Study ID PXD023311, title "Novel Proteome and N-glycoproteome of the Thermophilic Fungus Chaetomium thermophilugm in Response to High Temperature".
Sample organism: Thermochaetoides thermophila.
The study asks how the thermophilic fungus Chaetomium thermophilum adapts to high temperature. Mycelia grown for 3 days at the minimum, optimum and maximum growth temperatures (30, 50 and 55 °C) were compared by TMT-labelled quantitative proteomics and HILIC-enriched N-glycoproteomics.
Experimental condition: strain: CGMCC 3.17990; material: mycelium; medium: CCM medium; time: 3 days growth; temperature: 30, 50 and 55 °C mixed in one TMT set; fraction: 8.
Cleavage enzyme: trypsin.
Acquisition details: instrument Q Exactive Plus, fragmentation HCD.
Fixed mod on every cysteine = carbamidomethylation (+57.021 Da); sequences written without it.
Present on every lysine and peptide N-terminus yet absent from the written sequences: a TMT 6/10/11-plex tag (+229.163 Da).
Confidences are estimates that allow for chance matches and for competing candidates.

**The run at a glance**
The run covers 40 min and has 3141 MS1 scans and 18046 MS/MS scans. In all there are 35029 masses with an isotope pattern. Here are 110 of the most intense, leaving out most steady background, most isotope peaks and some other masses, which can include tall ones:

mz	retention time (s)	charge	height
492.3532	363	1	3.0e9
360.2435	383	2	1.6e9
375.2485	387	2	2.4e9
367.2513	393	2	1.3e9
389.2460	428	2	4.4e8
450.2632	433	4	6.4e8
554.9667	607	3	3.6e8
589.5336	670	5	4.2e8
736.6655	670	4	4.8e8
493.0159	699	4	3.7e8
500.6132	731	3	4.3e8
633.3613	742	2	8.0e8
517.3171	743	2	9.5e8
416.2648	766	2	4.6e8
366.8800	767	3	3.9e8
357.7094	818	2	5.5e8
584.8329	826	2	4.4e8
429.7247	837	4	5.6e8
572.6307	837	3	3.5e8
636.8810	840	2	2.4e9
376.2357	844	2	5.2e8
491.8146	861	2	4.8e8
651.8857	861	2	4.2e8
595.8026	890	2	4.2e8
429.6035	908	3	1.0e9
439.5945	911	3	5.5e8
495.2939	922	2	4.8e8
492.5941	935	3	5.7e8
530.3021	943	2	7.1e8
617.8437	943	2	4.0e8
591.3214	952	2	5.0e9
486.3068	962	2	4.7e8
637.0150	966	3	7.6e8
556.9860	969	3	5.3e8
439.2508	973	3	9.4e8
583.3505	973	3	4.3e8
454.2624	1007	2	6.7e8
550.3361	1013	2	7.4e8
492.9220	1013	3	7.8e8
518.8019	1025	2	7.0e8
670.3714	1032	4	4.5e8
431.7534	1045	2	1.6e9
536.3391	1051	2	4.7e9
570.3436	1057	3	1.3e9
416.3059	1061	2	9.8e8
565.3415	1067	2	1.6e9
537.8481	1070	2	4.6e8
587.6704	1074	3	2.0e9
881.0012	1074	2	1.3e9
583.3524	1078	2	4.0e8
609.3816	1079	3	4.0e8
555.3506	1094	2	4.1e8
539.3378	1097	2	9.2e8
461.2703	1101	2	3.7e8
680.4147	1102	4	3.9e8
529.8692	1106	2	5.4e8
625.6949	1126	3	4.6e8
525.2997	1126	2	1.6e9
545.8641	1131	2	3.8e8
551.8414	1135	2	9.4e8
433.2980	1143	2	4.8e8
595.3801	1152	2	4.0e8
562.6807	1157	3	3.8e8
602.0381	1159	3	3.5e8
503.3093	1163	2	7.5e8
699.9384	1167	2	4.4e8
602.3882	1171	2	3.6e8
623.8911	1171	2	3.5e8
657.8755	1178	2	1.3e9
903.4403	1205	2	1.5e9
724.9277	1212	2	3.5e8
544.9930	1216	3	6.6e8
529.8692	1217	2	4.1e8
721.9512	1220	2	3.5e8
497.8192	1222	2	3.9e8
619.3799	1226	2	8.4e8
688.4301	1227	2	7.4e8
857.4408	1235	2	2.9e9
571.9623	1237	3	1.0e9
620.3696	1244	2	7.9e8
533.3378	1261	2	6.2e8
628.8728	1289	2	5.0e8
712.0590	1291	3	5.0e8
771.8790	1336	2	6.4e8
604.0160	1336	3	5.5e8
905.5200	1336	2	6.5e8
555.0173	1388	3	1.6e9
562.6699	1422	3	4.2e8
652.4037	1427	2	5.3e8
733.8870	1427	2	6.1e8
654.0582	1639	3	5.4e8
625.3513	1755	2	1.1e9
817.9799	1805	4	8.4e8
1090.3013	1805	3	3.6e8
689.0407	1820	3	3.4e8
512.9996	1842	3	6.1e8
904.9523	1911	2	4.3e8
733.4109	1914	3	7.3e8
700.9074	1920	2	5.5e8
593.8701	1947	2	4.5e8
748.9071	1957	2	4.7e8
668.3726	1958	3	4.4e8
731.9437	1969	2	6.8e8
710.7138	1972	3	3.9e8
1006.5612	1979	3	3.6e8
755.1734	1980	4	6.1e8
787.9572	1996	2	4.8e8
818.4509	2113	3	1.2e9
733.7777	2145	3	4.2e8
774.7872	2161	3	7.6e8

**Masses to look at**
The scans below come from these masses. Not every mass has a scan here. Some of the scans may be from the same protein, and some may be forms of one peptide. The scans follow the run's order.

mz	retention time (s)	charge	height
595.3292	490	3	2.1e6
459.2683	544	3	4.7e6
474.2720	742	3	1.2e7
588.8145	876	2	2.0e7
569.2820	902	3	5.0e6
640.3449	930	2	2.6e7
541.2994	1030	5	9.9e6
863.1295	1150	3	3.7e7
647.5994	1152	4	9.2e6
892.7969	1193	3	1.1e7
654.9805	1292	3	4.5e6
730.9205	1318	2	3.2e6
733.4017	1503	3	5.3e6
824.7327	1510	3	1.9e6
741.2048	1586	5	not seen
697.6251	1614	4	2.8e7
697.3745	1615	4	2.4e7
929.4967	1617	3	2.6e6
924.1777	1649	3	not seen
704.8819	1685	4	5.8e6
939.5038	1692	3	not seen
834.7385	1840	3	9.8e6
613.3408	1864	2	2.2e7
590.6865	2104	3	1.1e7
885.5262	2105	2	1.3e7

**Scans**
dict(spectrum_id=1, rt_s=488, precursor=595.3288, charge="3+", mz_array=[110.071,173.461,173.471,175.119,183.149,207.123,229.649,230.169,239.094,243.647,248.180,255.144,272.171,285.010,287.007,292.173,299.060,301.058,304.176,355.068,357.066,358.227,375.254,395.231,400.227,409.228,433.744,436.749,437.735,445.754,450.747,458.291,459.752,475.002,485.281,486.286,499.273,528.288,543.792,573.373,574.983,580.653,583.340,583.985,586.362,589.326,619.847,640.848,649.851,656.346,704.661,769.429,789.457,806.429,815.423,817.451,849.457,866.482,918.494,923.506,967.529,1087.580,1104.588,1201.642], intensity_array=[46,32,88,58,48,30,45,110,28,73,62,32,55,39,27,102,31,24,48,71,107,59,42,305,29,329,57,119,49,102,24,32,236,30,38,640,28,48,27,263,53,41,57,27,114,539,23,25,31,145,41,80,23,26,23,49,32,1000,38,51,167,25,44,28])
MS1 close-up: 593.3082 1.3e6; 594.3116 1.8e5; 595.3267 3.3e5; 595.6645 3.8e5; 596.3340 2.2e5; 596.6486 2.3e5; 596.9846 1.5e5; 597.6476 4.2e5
Annotated peaks: 110.071 = imm H | 175.119 = y1 | 230.169 = intact tag | 255.144 = y2-NH3 | 272.171 = y2 | 358.227 = b1 | 400.227 = y3 | 409.228 = b5^2 | 433.744 = y7^2 | 450.747 = b6-H2O^2 | 458.291 = a2 | 459.752 = b6^2 | 486.286 = b2 | 499.273 = b7-H2O^2 | 528.288 = y4 | 543.792 = y9-H2O^2 | 583.340 = b3 | 589.326 = parent-H2O^3 | 619.847 = b9-H2O^2 | 640.848 = y11-H2O^2 | 649.851 = y11^2 | 656.346 = y5 | 769.429 = y6 | 789.457 = a5 | 817.451 = b5 | 849.457 = y7-NH3 | 866.482 = y7 | 918.494 = b6 | 967.529 = y8 | 1104.588 = y9 | 1201.642 = y10
Shortlist:
#1 QQPPHTPIQQQPR: high, 99%

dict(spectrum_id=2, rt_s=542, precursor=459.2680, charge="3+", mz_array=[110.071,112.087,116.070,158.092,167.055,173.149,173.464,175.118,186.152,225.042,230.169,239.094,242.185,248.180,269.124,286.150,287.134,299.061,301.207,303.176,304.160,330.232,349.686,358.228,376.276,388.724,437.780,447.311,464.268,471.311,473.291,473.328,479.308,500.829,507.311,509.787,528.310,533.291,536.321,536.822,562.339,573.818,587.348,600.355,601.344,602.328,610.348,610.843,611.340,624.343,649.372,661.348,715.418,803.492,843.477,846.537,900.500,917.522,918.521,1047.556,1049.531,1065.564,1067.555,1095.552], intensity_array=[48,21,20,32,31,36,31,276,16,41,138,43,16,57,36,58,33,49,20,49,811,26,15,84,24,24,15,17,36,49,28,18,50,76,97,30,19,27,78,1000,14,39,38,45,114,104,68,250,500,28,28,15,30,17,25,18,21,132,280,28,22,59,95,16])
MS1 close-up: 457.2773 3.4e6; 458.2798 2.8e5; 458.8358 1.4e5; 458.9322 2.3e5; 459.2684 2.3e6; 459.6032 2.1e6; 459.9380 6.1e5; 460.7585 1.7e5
Annotated peaks: 112.087 = imm R-NH3 | 158.092 = y1-NH3 | 175.118 = y1 | 230.169 = intact tag | 286.150 = y2-H2O | 287.134 = y2-NH3 | 304.160 = y2 | 330.232 = a1 | 358.228 = b1 | 388.724 = y4^2 | 471.311 = b2 | 473.291 = int. KD | 479.308 = b4^2 | 509.787 = y6^2 | 528.310 = b5-NH3^2 | 536.822 = b5^2 | 600.355 = b3 | 601.344 = b6^2 | 715.418 = int. LEKD
Shortlist:
#1 QLEKDER: high, 99%

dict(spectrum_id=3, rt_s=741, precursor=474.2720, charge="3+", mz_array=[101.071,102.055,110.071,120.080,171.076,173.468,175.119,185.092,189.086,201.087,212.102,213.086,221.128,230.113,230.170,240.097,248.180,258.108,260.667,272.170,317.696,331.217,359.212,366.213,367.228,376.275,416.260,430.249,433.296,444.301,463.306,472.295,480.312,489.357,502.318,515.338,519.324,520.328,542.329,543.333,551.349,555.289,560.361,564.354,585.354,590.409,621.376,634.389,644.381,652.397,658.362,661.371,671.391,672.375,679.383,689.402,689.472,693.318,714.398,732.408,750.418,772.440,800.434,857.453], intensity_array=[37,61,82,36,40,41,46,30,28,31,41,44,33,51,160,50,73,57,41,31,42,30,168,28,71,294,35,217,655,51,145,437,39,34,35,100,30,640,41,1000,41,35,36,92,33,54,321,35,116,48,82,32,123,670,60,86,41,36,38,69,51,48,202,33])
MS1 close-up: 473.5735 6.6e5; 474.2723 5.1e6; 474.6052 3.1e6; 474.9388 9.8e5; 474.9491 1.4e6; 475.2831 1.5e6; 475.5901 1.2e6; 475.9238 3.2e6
Annotated peaks: 101.071 = imm Q | 102.055 = imm E | 171.076 = int. TS-H2O | 189.086 = int. TS | 201.087 = int. AE | 212.102 = int. QT-H2O | 230.113 = int. QT | 230.170 = intact tag | 240.097 = int. EQ-H2O | 258.108 = int. EQ | 260.667 = y3^2 | 331.217 = a1 | 359.212 = b1 | 366.213 = y5-H2O^2 | 376.275 = y1 | 433.296 = y2 | 444.301 = a2 | 472.295 = b2 | 502.318 = y3-H2O | 515.338 = a3 | 520.328 = y3 | 543.333 = b3 | 621.376 = y4 | 644.381 = a4 | 672.375 = b4 | 732.408 = y5-NH3 | 772.440 = a5 | 800.434 = b5
Shortlist:
#1 ELAEQTSGK: high, 99%
Apparently also in the isolation window: HLATLNQAAVR, charge 3, m/z 474.95; its peaks: 175.119 = y1 | 416.260 = y4 | 480.312 = b2 | 551.349 = b3 | 652.397 = b4 | 658.362 = y6

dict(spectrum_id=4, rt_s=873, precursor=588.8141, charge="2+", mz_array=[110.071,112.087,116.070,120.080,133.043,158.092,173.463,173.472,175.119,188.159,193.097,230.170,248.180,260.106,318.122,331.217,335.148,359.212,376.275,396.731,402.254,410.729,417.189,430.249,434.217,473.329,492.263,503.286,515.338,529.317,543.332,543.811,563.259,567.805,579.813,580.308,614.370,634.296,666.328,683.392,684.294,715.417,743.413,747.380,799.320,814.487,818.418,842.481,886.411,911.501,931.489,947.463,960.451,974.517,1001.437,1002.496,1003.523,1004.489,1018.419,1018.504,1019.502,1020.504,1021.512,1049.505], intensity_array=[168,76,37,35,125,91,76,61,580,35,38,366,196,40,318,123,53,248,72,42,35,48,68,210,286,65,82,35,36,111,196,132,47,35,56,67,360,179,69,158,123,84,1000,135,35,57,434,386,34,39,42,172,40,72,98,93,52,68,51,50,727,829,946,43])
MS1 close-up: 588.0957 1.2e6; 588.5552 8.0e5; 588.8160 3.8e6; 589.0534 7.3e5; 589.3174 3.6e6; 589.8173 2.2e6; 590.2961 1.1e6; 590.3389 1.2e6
Annotated peaks: 112.087 = imm R-NH3 | 133.043 = imm C(cam) | 158.092 = y1-NH3 | 175.119 = y1 | 230.170 = intact tag | 260.106 = int. VC | 318.122 = y2-NH3 | 331.217 = a1 | 335.148 = y2 | 359.212 = b1 | 402.254 = a2 | 417.189 = y3-NH3 | 430.249 = b2 | 434.217 = y3 | 515.338 = a3 | 543.332 = b3 | 563.259 = y4 | 579.813 = parent-H2O^2 | 614.370 = b4 | 634.296 = y5 | 715.417 = a5 | 743.413 = b5 | 747.380 = y6 | 814.487 = a6 | 818.418 = y7 | 842.481 = b6
Shortlist:
#1 EALAEVCR: high, 99%

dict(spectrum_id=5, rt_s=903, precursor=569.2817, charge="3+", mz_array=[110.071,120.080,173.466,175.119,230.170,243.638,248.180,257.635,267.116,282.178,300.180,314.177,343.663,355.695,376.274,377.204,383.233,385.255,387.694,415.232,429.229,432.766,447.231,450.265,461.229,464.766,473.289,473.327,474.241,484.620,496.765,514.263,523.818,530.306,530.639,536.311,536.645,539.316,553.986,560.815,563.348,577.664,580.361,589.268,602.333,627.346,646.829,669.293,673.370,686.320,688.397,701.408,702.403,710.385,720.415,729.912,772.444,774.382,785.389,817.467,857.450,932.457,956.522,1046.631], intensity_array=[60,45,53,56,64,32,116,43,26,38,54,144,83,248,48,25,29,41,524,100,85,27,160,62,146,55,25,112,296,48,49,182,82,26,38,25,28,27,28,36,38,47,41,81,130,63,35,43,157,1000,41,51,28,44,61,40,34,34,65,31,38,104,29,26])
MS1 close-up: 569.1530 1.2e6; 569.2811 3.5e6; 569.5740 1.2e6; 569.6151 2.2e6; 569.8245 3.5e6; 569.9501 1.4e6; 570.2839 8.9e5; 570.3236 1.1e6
Annotated peaks: 110.071 = imm H | 120.080 = imm F | 175.119 = y1 | 230.170 = intact tag | 257.635 = b2^2 | 314.177 = b3^2 | 343.663 = y7^2 | 377.204 = b1 | 387.694 = b4^2 | 450.265 = b2-CH4SO | 461.229 = b5^2 | 474.241 = y5 | 514.263 = b2 | 563.348 = b3-CH4SO | 589.268 = y6 | 627.346 = b3 | 669.293 = y7-NH3 | 686.320 = y7 | 710.385 = b4-CH4SO | 774.382 = b4 | 785.389 = y8 | 857.450 = b5-CH4SO | 932.457 = y9 | 956.522 = b6-CH4SO
Shortlist:
#1 M(ox)HLM(ox)FVPDGQGGR: high, 99%

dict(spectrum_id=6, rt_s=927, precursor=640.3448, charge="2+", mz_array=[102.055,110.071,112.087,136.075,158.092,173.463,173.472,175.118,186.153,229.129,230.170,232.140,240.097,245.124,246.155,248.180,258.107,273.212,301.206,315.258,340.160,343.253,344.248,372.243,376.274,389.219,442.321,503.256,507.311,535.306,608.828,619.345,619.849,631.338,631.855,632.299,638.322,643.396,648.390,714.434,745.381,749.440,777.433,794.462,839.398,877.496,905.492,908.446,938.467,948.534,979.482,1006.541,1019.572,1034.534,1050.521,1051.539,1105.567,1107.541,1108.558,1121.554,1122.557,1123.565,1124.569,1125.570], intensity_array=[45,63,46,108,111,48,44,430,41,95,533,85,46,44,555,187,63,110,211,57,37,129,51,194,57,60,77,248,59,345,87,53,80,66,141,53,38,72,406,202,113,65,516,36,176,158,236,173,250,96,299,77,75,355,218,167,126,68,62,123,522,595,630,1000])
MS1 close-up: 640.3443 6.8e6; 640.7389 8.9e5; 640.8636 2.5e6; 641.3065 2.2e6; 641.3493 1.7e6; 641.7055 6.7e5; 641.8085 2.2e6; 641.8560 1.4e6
Annotated peaks: 102.055 = imm E | 112.087 = imm R-NH3 | 136.075 = imm Y | 158.092 = y1-NH3 | 175.118 = y1 | 229.129 = y2-NH3 | 230.170 = intact tag | 240.097 = int. EQ-H2O | 246.155 = y2 | 258.107 = int. EQ | 273.212 = a1 | 301.206 = b1 | 344.248 = a2 | 372.243 = b2 | 503.256 = y4 | 507.311 = a3 | 535.306 = b3 | 631.338 = parent-H2O^2 | 632.299 = y5 | 648.390 = b4 | 745.381 = y6 | 749.440 = a5 | 777.433 = b5 | 877.496 = a6 | 905.492 = b6 | 908.446 = y7 | 979.482 = y8 | 1006.541 = a7 | 1034.534 = b7 | 1105.567 = b8
Shortlist:
#1 AAYLEQEAR: high, 99%

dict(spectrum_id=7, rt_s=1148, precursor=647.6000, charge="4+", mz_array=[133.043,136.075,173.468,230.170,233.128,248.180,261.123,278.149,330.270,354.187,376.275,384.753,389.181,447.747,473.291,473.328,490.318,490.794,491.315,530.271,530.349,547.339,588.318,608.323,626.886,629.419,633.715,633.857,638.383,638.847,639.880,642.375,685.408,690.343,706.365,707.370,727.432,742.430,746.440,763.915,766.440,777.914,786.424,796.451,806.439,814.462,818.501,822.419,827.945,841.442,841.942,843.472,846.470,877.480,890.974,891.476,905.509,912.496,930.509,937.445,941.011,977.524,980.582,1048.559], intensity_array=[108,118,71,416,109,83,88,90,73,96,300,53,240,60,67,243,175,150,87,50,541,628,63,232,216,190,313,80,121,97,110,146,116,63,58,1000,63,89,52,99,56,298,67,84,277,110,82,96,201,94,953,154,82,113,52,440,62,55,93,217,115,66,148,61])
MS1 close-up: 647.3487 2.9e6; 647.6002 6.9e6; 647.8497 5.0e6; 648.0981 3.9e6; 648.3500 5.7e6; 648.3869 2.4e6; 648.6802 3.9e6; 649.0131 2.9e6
Annotated peaks: 133.043 = imm C(cam) | 136.075 = imm Y | 230.170 = intact tag | 233.128 = int. PY-CO | 261.123 = int. PY | 354.187 = y4^2 | 376.275 = y1 | 389.181 = int. PYQ | 473.291 = y2-NH3 | 490.318 = y2 | 547.339 = y3 | 588.318 = int. DDK | 608.323 = b3 | 638.847 = b7-H2O^2 | 690.343 = y4-NH3 | 707.370 = y4 | 746.440 = int. KPYQ | 777.914 = b9^2 | 806.439 = y5 | 822.419 = b5 | 841.942 = b10^2 | 891.476 = b11^2 | 905.509 = y6 | 937.445 = b6 | 941.011 = b12^2
Shortlist:
#1 YTNVDDKPYQVVCGNK: high, 99%

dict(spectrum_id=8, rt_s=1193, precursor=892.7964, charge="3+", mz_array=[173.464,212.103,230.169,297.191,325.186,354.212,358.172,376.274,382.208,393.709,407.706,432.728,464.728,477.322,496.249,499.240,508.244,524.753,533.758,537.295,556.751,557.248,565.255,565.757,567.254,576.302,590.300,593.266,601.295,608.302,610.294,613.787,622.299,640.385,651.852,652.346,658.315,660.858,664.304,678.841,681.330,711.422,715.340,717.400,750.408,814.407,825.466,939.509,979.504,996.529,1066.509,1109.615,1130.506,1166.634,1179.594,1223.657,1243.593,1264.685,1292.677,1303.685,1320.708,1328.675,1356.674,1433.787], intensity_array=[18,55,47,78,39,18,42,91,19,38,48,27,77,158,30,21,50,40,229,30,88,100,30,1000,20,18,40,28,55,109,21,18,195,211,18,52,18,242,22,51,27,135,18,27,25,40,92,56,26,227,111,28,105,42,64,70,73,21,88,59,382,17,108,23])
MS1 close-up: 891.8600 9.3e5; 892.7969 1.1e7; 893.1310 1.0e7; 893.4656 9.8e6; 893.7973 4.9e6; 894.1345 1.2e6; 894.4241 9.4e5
Annotated peaks: 212.103 = int. PGG | 230.169 = intact tag | 325.186 = int. LPGG | 358.172 = b5^2 | 376.274 = y1 | 382.208 = int. PGGIG | 407.706 = b6^2 | 464.728 = b7^2 | 477.322 = y2 | 496.249 = int. PGGIGN | 499.240 = b8-H2O^2 | 508.244 = b8^2 | 537.295 = b3-CH4SO | 556.751 = b9-H2O^2 | 557.248 = b9-NH3^2 | 565.757 = b9^2 | 601.295 = b3 | 613.787 = b10-NH3^2 | 622.299 = b10^2 | 640.385 = y3 | 651.852 = y11-H2O^2 | 652.346 = y11-NH3^2 | 658.315 = b4 | 660.858 = y11^2 | 678.841 = b11^2 | 711.422 = y4 | 715.340 = b5 | 717.400 = y12^2 | 750.408 = b6-CH4SO | 814.407 = b6 | 825.466 = y5 | 939.509 = y6 | 979.504 = y7-NH3 | 996.529 = y7 | 1066.509 = b9-CH4SO | 1109.615 = y8 | 1130.506 = b9 | 1166.634 = y9 | 1179.594 = b10-CH4SO | 1223.657 = y10 | 1243.593 = b10 | 1292.677 = b11-CH4SO | 1303.685 = y11-NH3 | 1320.708 = y11 | 1328.675 = a11 | 1356.674 = b11 | 1433.787 = y12
Shortlist:
#1 M(ox)SHGGVNSDILPGGIGNNAYTK: high, 99%

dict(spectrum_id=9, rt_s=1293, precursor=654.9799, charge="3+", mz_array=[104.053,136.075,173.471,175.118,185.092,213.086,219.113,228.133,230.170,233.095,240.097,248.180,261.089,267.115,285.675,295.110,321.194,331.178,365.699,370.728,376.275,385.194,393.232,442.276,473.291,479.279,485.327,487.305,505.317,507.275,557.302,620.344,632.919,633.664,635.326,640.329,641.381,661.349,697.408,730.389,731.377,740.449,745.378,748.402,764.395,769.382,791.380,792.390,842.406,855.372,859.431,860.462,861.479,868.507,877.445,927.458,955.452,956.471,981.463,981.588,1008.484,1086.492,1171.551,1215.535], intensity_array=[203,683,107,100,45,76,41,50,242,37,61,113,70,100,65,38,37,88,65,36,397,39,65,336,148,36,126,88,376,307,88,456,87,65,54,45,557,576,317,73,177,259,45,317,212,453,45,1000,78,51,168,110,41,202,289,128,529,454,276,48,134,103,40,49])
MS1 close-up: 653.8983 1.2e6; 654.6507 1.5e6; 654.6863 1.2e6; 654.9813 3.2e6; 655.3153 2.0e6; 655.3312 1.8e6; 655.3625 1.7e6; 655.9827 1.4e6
Annotated peaks: 104.053 = imm M | 136.075 = imm Y | 230.170 = intact tag | 233.095 = int. ME-CO | 261.089 = int. ME | 267.115 = int. MY-CO | 295.110 = int. MY | 365.699 = y4-H2O^2 | 376.275 = y1 | 393.232 = b1 | 479.279 = a2 | 487.305 = y2-H2O | 505.317 = y2 | 507.275 = b2 | 620.344 = y3 | 661.349 = b4 | 730.389 = y4-H2O | 731.377 = y4-NH3 | 748.402 = y4 | 764.395 = a5 | 792.390 = b5 | 859.431 = y5-H2O | 877.445 = y5 | 927.458 = a6 | 955.452 = b6 | 1008.484 = y6 | 1086.492 = b7 | 1171.551 = y7 | 1215.535 = b8
Shortlist:
#1 YNPGMYMEQDEK: high, 99%
Apparently also in the isolation window: IAAPDYM(ox)PNDQDVLR, charge 3, m/z 655.00; its peaks: 175.118 = y1 | 485.327 = b3 | 697.408 = b5 | 745.378 = y6 | 956.471 = y8

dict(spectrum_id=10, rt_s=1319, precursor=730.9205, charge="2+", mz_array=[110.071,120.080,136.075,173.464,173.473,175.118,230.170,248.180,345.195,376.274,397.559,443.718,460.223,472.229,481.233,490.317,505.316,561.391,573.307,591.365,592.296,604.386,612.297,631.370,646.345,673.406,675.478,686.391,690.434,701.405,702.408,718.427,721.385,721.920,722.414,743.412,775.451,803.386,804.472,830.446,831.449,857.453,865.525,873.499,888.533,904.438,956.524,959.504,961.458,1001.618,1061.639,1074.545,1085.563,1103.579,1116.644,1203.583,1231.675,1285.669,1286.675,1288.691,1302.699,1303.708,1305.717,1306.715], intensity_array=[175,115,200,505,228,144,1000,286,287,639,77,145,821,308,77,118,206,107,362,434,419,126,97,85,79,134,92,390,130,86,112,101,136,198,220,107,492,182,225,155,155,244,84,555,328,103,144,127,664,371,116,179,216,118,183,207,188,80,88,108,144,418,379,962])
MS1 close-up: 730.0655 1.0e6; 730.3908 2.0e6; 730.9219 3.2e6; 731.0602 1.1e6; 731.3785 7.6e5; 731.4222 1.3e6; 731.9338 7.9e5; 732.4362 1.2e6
Annotated peaks: 230.170 = intact tag | 345.195 = b1 | 376.274 = y1 | 460.223 = b2 | 505.316 = y2 | 573.307 = b3 | 604.386 = y3 | 686.391 = b4 | 701.405 = y4-NH3 | 718.427 = y4 | 721.920 = parent-H2O^2 | 743.412 = b5 | 775.451 = y5 | 857.453 = b6 | 888.533 = y6 | 956.524 = b7 | 1001.618 = y7 | 1085.563 = b8 | 1116.644 = y8
Shortlist:
#1 N(deam)DILGNVEK: high, 99%

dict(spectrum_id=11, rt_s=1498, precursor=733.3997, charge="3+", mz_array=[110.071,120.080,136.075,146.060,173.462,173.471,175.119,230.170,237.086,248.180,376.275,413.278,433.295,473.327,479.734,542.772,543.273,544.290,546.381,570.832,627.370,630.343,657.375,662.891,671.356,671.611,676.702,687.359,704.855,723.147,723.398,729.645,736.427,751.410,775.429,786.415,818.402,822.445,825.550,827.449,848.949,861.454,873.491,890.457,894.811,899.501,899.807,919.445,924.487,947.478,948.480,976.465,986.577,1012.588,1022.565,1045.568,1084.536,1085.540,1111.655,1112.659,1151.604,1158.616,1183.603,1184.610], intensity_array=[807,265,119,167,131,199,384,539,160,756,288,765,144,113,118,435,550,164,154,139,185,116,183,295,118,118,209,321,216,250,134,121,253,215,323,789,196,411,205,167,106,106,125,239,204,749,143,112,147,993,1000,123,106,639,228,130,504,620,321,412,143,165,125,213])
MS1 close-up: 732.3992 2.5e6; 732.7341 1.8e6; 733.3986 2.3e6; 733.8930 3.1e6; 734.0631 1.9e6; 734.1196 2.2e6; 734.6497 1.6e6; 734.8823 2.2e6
Annotated peaks: 110.071 = imm H | 175.119 = y1 | 230.170 = intact tag | 542.772 = y10^2 | 543.273 = y10^2 isotope | 544.290 = b3 | 657.375 = b4 | 687.359 = y6-NH3 | 775.429 = y7 | 786.415 = b5 | 861.454 = b14^2 | 890.457 = y8 | 899.501 = b6 | 947.478 = y9 | 948.480 = y9 isotope | 1012.588 = b7 | 1084.536 = y10 | 1085.540 = y10 isotope | 1111.655 = b8 | 1112.659 = b8 isotope | 1183.603 = y11 | 1184.610 = y11 isotope
Shortlist:
#1 EQGIELLVHGDATEVVTR as its M+3 isotope: high, 99%

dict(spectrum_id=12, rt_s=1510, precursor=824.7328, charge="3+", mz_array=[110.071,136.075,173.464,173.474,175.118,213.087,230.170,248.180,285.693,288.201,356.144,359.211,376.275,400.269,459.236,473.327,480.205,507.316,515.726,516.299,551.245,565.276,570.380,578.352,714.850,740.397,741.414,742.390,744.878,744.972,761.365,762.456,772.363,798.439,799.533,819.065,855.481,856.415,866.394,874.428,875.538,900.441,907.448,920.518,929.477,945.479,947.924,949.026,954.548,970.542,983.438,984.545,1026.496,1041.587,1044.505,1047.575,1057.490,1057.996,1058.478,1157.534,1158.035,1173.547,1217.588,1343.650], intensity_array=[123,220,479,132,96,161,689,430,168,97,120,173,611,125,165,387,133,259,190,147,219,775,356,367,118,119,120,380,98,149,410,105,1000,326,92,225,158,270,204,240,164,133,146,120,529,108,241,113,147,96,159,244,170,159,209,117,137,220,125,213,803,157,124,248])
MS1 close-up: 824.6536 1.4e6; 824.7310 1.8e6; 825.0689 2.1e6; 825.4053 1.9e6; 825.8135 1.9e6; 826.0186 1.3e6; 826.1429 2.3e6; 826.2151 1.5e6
Annotated peaks: 136.075 = imm Y | 213.087 = int. PD | 230.170 = intact tag | 359.211 = b1 | 376.275 = y1 | 459.236 = b5^2 | 507.316 = y2 | 565.276 = b7^2 | 578.352 = y3 | 714.850 = b10^2 | 741.414 = y4 | 761.365 = b4 | 772.363 = b11^2 | 798.439 = y5 | 819.065 = parent-NH3^3 | 856.415 = y13^2 | 866.394 = b13^2 | 900.441 = b5-NH3 | 929.477 = y6 | 947.924 = b14^2 | 983.438 = b15^2 | 1026.496 = y7-H2O | 1044.505 = y7 | 1057.490 = y16^2 | 1057.996 = y16^2 isotope | 1173.547 = y8 | 1343.650 = y10
Shortlist:
#1 ETWDRPDAVEDMGYAMK: high, 99%

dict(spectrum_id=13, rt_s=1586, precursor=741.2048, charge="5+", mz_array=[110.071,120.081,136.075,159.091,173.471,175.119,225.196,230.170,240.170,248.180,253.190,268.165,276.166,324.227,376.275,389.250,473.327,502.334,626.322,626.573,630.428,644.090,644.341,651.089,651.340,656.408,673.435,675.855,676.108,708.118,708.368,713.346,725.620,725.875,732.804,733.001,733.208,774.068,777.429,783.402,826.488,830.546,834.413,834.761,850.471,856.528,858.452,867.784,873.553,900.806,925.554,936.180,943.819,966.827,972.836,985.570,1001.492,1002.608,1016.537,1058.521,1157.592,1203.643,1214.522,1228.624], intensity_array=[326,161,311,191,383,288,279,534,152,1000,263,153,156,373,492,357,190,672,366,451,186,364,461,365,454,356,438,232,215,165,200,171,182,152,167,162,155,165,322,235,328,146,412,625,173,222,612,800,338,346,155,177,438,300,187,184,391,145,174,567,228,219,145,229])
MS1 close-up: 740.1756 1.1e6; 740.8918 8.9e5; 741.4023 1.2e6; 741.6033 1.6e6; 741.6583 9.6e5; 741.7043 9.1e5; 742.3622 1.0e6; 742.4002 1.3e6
Annotated peaks: no assignments
Shortlist: no reliable match

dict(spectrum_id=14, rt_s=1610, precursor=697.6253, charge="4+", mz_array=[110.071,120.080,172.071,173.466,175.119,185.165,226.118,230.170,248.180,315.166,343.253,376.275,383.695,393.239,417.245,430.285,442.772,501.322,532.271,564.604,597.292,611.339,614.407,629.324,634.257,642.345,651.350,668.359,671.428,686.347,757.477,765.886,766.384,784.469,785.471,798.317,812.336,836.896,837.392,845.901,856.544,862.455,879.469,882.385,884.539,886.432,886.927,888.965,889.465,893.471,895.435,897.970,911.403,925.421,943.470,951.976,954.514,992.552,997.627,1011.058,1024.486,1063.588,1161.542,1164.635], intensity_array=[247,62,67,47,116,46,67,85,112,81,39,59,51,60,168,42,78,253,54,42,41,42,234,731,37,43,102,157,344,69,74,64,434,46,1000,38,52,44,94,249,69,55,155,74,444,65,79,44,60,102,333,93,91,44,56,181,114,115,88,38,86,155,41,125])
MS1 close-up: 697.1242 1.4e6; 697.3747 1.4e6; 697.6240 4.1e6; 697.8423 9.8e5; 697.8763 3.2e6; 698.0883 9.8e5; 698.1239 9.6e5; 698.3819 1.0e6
Annotated peaks: 110.071 = imm H | 172.071 = int. GN | 175.119 = y1 | 230.170 = intact tag | 315.166 = y5^2 | 343.253 = b1 | 383.695 = y6^2 | 417.245 = y3 | 430.285 = b2 | 501.322 = b3 | 532.271 = y4 | 597.292 = y15^3 | 614.407 = b4 | 629.324 = y5 | 642.345 = y11-H2O^2 | 651.350 = y11^2 | 671.428 = b5 | 757.477 = a6 | 765.886 = y13^2 | 766.384 = y6 | 785.471 = b6 | 836.896 = y14-H2O^2 | 837.392 = y14-NH3^2 | 845.901 = y14^2 | 856.544 = a7 | 862.455 = b14^2 | 879.469 = y7 | 884.539 = b7 | 886.432 = y15-H2O^2 | 886.927 = y15-NH3^2 | 888.965 = b15-H2O^2 | 889.465 = b15-NH3^2 | 895.435 = y15^2 | 897.970 = b15^2 | 943.470 = y16-NH3^2 | 951.976 = y16^2 | 954.514 = b16^2 | 992.552 = y8 | 997.627 = b8 | 1011.058 = b17^2 | 1063.588 = y9 | 1164.635 = y10
Shortlist:
#1 LSALGNVIVCNDHTALIHPDLER as its M+1 isotope: high, 99%

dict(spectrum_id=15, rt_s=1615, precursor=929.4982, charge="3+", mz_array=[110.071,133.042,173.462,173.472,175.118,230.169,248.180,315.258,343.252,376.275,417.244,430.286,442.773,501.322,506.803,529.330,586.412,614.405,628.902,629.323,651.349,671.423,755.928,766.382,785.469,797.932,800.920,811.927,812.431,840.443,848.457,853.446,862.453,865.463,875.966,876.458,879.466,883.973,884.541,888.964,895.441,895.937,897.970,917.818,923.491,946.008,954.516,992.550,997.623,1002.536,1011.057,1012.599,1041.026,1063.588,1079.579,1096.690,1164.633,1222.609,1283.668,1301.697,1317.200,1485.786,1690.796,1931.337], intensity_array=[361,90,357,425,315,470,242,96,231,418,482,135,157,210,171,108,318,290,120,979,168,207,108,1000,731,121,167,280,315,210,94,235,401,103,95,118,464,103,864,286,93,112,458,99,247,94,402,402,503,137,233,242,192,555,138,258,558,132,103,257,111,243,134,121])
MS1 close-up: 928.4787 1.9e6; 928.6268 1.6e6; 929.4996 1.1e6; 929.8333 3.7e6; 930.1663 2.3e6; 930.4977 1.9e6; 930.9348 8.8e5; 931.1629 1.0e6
Annotated peaks: 110.071 = imm H | 133.042 = imm C(cam) | 175.118 = y1 | 230.169 = intact tag | 315.258 = a1 | 343.252 = b1 | 417.244 = y3 | 430.286 = b2 | 501.322 = b3 | 586.412 = a4 | 614.405 = b4 | 629.323 = y5 | 651.349 = y11^2 | 671.423 = b5 | 766.382 = y6 | 785.469 = b6 | 811.927 = b13^2 | 812.431 = b13^2 isotope | 853.446 = b14-H2O^2 | 862.453 = b14^2 | 879.466 = y7 | 884.541 = b7 | 888.964 = b15-H2O^2 | 895.441 = y15^2 | 895.937 = y15^2 isotope | 897.970 = b15^2 | 923.491 = parent-H2O^3 | 954.516 = b16^2 | 992.550 = y8 | 997.623 = b8 | 1002.536 = b17-NH3^2 | 1011.057 = b17^2 | 1063.588 = y9 | 1079.579 = b18^2 | 1096.690 = b9 | 1164.633 = y10 | 1222.609 = y22^2 | 1301.697 = y11 | 1485.786 = b12 | 1690.796 = y14
Shortlist:
#1 LSALGNVIVCNDHTALIHPDLER: high, 99%

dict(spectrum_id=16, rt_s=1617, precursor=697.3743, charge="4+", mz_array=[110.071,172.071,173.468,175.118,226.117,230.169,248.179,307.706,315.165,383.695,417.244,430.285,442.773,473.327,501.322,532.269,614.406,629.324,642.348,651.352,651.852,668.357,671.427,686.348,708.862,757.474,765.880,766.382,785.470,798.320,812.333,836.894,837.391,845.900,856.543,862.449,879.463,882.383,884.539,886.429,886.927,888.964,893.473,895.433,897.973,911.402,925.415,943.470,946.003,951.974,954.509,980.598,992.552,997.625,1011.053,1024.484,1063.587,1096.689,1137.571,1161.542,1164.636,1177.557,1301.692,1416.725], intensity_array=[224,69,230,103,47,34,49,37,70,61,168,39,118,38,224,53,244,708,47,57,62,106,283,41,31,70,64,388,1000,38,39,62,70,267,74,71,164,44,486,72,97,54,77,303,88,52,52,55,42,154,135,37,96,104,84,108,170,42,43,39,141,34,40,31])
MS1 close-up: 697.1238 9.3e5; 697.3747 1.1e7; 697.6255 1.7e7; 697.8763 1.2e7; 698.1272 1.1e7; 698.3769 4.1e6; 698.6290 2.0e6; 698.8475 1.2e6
Same neutral mass as scan 15, at another charge and at about the same time. Recurring here: scan 15's y6, y7, y8, y9, y10, y11, y11^2 and y15^2.
Annotated peaks: 110.071 = imm H | 172.071 = int. GN | 175.118 = y1 | 230.169 = intact tag | 315.165 = y5^2 | 383.695 = y6^2 | 417.244 = y3 | 430.285 = b2 | 473.327 = a3 | 501.322 = b3 | 532.269 = y4 | 614.406 = b4 | 629.324 = y5 | 642.348 = y11-H2O^2 | 651.352 = y11^2 | 651.852 = y11^2 isotope | 671.427 = b5 | 708.862 = y12^2 | 757.474 = a6 | 765.880 = y13^2 | 766.382 = y6 | 785.470 = b6 | 836.894 = y14-H2O^2 | 837.391 = y14-NH3^2 | 845.900 = y14^2 | 856.543 = a7 | 862.449 = b14^2 | 879.463 = y7 | 884.539 = b7 | 886.429 = y15-H2O^2 | 886.927 = y15-NH3^2 | 888.964 = b15-H2O^2 | 895.433 = y15^2 | 897.973 = b15^2 | 943.470 = y16-NH3^2 | 946.003 = b16-NH3^2 | 951.974 = y16^2 | 954.509 = b16^2 | 980.598 = b8-NH3 | 992.552 = y8 | 997.625 = b8 | 1011.053 = b17^2 | 1063.587 = y9 | 1096.689 = b9 | 1164.636 = y10 | 1301.692 = y11 | 1416.725 = y12
Shortlist:
#1 LSALGNVIVCNDHTALIHPDLER: high, 99%

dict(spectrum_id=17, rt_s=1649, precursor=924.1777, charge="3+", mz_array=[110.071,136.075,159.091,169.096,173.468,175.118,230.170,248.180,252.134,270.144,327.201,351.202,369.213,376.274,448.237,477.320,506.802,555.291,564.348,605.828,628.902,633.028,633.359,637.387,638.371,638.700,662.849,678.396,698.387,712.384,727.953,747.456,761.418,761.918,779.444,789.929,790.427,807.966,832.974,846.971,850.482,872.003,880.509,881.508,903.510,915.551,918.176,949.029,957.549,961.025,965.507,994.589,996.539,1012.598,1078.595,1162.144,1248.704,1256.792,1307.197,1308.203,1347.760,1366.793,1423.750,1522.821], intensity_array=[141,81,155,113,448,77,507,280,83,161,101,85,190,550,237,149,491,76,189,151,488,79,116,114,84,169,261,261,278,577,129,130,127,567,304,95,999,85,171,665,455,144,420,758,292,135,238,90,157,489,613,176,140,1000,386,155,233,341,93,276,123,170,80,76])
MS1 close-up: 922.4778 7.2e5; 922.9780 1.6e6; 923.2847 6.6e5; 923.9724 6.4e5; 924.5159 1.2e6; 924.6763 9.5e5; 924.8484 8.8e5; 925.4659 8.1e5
Annotated peaks: 159.091 = imm W | 230.170 = intact tag | 376.274 = y1 | 448.237 = b1 | 477.320 = y2 | 564.348 = y3 | 605.828 = b5^2 | 662.849 = b7^2 | 678.396 = y4 | 712.384 = b8^2 | 761.918 = b9^2 | 779.444 = y5 | 790.427 = b10^2 | 846.971 = b11^2 | 850.482 = y6 | 903.510 = b12^2 | 918.176 = parent-H2O^3 | 961.025 = b13^2 | 965.507 = y7 | 996.539 = b14^2 | 1078.595 = y8 | 1162.144 = y18^2 | 1248.704 = y10 | 1347.760 = y11 | 1423.750 = b8 | 1522.821 = b9
Shortlist:
#1 W(diox)FKEEGGVVGILDATNSTK: fairly high, 90%

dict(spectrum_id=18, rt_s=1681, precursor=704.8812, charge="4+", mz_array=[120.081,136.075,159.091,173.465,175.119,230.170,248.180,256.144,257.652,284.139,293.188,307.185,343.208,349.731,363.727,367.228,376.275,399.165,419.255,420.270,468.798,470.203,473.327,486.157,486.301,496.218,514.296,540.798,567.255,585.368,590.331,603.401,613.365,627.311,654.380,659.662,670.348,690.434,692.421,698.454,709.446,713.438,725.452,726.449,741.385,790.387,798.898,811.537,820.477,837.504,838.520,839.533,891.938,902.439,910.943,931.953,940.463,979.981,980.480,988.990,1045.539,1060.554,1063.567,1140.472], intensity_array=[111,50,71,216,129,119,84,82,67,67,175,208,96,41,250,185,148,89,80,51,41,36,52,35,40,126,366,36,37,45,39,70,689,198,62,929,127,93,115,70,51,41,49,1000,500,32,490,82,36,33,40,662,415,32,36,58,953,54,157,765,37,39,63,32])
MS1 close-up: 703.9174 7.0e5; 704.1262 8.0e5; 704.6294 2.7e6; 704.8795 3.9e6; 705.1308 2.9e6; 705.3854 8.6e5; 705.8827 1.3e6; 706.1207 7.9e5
Annotated peaks: 120.081 = imm F | 159.091 = imm W | 175.119 = y1 | 230.170 = intact tag | 256.144 = int. PW-CO | 257.652 = b2^2 | 284.139 = int. PW | 307.185 = b3^2 | 343.208 = y3 | 363.727 = b4^2 | 367.228 = b1 | 399.165 = int. PWD | 419.255 = y7^2 | 420.270 = b5^2 | 468.798 = b6^2 | 470.203 = int. PWDA | 486.301 = a2 | 496.218 = int. PPWD | 514.296 = b2 | 540.798 = y9^2 | 567.255 = int. PPWDA | 585.368 = a3 | 590.331 = y10^2 | 613.365 = b3 | 627.311 = y16^3 | 659.662 = y17^3 | 670.348 = y11^2 | 692.421 = y6-NH3 | 698.454 = a4 | 709.446 = y6 | 726.449 = b4 | 741.385 = y13^2 | 790.387 = y14-NH3^2 | 798.898 = y14^2 | 811.537 = a5 | 820.477 = y7-NH3 | 837.504 = y7 | 839.533 = b5 | 891.938 = y15^2 | 931.953 = y16-NH3^2 | 940.463 = y16^2 | 979.981 = y17-H2O^2 | 980.480 = y17-NH3^2 | 988.990 = y17^2 | 1045.539 = y18^2 | 1063.567 = y9-NH3
Shortlist:
#1 HFVLLPPWDAACVNEQPLRPAR as its M+1 isotope: high, 99%

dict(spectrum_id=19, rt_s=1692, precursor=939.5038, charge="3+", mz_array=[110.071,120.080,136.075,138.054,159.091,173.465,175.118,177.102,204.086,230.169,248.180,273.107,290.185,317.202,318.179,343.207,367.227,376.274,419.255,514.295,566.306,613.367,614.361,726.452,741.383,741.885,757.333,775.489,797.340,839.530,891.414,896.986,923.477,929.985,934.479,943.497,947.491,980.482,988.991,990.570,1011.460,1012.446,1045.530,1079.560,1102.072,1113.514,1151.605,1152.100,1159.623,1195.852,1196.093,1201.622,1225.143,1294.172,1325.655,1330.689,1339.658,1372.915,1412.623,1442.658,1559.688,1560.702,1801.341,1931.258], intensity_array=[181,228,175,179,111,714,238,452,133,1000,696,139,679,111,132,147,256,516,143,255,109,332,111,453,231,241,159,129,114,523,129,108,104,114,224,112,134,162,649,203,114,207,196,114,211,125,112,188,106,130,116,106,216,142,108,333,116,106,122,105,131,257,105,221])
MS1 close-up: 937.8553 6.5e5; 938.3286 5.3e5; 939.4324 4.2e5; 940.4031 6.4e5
Annotated peaks: 110.071 = imm H | 120.080 = imm F | 159.091 = imm W | 175.118 = y1 | 230.169 = intact tag | 343.207 = y3 | 367.227 = b1 | 419.255 = y7^2 | 514.295 = b2 | 613.367 = b3 | 726.452 = b4 | 741.383 = y13^2 | 741.885 = y13^2 isotope | 839.530 = b5 | 980.482 = y17-NH3^2 | 988.991 = y17^2 | 1045.530 = y18^2 | 1102.072 = y19^2 | 1151.605 = y20^2 | 1152.100 = y20^2 isotope | 1225.143 = y21^2
Shortlist:
#1 HFVLLPPWDAACVNEQPLRPAR as its M+1 isotope: fairly high, 90%

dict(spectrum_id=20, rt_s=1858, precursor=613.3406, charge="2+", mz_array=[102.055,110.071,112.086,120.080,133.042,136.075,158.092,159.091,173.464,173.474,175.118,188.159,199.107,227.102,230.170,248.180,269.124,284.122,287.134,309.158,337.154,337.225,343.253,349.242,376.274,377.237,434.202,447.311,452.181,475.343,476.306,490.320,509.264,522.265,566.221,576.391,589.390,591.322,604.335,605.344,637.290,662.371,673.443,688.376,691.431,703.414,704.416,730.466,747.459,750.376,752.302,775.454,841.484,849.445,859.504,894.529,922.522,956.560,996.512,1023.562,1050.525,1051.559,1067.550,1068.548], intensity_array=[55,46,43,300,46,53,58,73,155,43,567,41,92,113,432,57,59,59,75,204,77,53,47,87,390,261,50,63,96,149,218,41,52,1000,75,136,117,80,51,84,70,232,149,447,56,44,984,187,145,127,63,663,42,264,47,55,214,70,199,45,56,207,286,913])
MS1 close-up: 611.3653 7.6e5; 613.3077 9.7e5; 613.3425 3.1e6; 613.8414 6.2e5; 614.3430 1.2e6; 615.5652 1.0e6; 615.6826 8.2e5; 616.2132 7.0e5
Annotated peaks: 102.055 = imm E | 112.086 = imm R-NH3 | 120.080 = imm F | 158.092 = y1-NH3 | 175.118 = y1 | 230.170 = intact tag | 287.134 = y2-NH3 | 349.242 = a1 | 377.237 = b1 | 434.202 = y3-NH3 | 476.306 = b2 | 522.265 = y4 | 589.390 = b3 | 604.335 = parent-H2O^2 | 637.290 = y5 | 704.416 = b4 | 747.459 = a5 | 750.376 = y6 | 775.454 = b5 | 849.445 = y7 | 894.529 = a6 | 922.522 = b6 | 1023.562 = a7 | 1051.559 = b7
Shortlist:
#1 FVLDAFER: high, 99%

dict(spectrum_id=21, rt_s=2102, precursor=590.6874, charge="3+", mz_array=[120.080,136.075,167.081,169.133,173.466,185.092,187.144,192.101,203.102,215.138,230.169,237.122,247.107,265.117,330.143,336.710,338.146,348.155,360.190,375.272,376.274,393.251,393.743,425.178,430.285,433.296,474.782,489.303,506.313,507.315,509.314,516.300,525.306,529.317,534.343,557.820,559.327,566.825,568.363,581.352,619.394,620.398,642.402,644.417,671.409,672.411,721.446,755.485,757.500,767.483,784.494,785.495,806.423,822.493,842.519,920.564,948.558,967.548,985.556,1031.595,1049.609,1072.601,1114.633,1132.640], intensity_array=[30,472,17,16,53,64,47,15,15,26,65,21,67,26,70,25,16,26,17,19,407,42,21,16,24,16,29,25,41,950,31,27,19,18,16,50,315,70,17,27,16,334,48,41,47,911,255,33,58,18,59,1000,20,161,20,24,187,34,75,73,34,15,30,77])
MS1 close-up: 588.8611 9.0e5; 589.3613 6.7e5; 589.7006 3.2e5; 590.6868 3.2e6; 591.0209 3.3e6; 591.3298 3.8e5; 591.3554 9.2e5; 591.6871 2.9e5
Annotated peaks: 136.075 = imm Y | 185.092 = int. TT-H2O | 187.144 = int. TL-CO | 203.102 = int. TT | 215.138 = int. TL | 230.169 = intact tag | 237.122 = int. YT-CO | 247.107 = int. YT-H2O | 265.117 = int. YT | 376.274 = y1 | 430.285 = b2 | 489.303 = y2-H2O | 507.315 = y2 | 559.327 = b3 | 620.398 = y3 | 644.417 = a4 | 672.411 = b4 | 721.446 = y4 | 757.500 = a5 | 767.483 = b5-H2O | 785.495 = b5 | 822.493 = y5 | 920.564 = a6 | 948.558 = b6 | 967.548 = y6-H2O | 985.556 = y6 | 1031.595 = b7-H2O | 1049.609 = b7 | 1132.640 = b8-H2O
Shortlist:
#1 SLELIYTTLMK: high, 99%

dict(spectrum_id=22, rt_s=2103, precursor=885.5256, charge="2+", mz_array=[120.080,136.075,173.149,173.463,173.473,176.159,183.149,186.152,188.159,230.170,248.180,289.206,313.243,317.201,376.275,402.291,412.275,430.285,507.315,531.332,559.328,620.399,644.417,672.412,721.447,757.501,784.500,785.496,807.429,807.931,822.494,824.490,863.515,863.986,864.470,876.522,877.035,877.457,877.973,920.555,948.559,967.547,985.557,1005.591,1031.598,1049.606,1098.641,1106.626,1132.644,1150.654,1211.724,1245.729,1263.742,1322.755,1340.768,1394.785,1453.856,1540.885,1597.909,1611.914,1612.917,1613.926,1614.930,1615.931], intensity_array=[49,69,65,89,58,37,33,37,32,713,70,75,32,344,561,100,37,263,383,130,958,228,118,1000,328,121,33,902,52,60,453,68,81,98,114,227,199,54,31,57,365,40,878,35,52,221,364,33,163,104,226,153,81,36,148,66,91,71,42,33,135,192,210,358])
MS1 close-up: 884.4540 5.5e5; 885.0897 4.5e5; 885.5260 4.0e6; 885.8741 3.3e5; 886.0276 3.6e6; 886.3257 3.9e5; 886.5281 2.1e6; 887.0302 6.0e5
Same neutral mass as scan 21, at another charge and at about the same time. Recurring here: scan 21's b6, b7, y1, y2, y3, y4, y5 and y6.
Annotated peaks: 136.075 = imm Y | 230.170 = intact tag | 289.206 = a1 | 317.201 = b1 | 376.275 = y1 | 402.291 = a2 | 412.275 = b2-H2O | 430.285 = b2 | 507.315 = y2 | 531.332 = a3 | 559.328 = b3 | 620.399 = y3 | 644.417 = a4 | 672.412 = b4 | 721.447 = y4 | 757.501 = a5 | 785.496 = b5 | 822.494 = y5 | 876.522 = parent-H2O^2 | 948.559 = b6 | 967.547 = y6-H2O | 985.557 = y6 | 1031.598 = b7-H2O | 1049.606 = b7 | 1098.641 = y7 | 1132.644 = b8-H2O | 1150.654 = b8 | 1211.724 = y8 | 1245.729 = b9-H2O | 1263.742 = b9 | 1322.755 = y9-H2O | 1340.768 = y9 | 1394.785 = b10 | 1453.856 = y10
Shortlist:
#1 SLELIYTTLMK: high, 99%

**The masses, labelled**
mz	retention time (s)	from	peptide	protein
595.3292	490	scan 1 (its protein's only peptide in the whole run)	QQPPHTPIQQQPR	RAD52 homolog (G0SE80) (rests on one peptide)
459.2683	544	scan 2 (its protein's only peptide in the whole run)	QLEKDER	Uncharacterized protein (G0S3I5) (rests on one peptide)
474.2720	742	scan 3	ELAEQTSGK	H/ACA ribonucleoprotein complex subunit NOP10 (G0S761)
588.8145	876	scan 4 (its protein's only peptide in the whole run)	EALAEVCR	Importin N-terminal domain-containing protein (G0S0Y8) (rests on one peptide)
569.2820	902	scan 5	M(ox)HLM(ox)FVPDGQGGR	H/ACA ribonucleoprotein complex subunit NOP10 (G0S761)
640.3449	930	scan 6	AAYLEQEAR	mRNA decay factor PAT1 domain-containing protein (G0S7Q2)
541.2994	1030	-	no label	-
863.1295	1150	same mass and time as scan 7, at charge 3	YTNVDDKPYQVVCGNK	Allergen Asp f 4 (G0SC22)
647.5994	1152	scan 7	YTNVDDKPYQVVCGNK	Allergen Asp f 4 (G0SC22)
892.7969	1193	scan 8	M(ox)SHGGVNSDILPGGIGNNAYTK	Allergen Asp f 4 (G0SC22)
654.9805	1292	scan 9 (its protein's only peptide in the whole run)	YNPGMYMEQDEK	Uncharacterized protein (G0S8W0) (rests on one peptide)
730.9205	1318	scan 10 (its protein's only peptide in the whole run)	N(deam)DILGNVEK	Putative glycolipid transporter protein (G0S465) (rests on one peptide)
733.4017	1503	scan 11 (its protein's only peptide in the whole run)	EQGIELLVHGDATEVVTR as its M+3 isotope	GCS light chain (G0SD97) (rests on one peptide)
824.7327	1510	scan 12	ETWDRPDAVEDMGYAMK	Thioesterase-like protein (G0SH33)
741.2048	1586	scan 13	no label	-
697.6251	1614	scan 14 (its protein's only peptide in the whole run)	LSALGNVIVCNDHTALIHPDLER as its M+1 isotope	TIF6 (rests on one peptide)
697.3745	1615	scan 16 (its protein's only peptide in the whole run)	LSALGNVIVCNDHTALIHPDLER	TIF6 (rests on one peptide)
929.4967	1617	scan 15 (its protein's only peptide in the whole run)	LSALGNVIVCNDHTALIHPDLER	TIF6 (rests on one peptide)
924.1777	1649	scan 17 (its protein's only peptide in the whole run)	W(diox)FKEEGGVVGILDATNSTK	fructose-2,6-bisphosphate 2-phosphatase (G0RYV0) (rests on one peptide)
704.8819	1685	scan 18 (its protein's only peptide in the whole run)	HFVLLPPWDAACVNEQPLRPAR as its M+1 isotope	JmjC domain-containing protein (G0SGD7) (rests on one peptide)
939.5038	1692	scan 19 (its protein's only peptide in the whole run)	HFVLLPPWDAACVNEQPLRPAR as its M+1 isotope	JmjC domain-containing protein (G0SGD7) (rests on one peptide)
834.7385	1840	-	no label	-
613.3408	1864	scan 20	FVLDAFER	Thioesterase-like protein (G0SH33)
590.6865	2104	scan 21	SLELIYTTLMK	mRNA decay factor PAT1 domain-containing protein (G0S7Q2)
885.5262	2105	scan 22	SLELIYTTLMK	mRNA decay factor PAT1 domain-containing protein (G0S7Q2)

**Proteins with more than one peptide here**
- Scans 3 and 5: 2 peptides of H/ACA ribonucleoprotein complex subunit NOP10 (CTHT_0027550, G0S761, Chaetomium thermophilum). These scans cover residues 1-13 and 94-102 of its 111 residues.
- Scans 6, 21 and 22: 2 peptides of mRNA decay factor PAT1 domain-containing protein (CTHT_0037140, G0S7Q2, Chaetomium thermophilum). These scans cover residues 366-374 and 552-562 of its 847 residues.
- Scans 7 and 8: 2 peptides of Allergen Asp f 4 (CTHT_0055620, G0SC22, Chaetomium thermophilum). These scans cover residues 139-154 and 249-270 of its 297 residues.
- Scans 12 and 20: 2 peptides of Thioesterase-like protein (CTHT_0068520, G0SH33, Chaetomium thermophilum). These scans cover residues 223-230 and 259-275 of its 278 residues.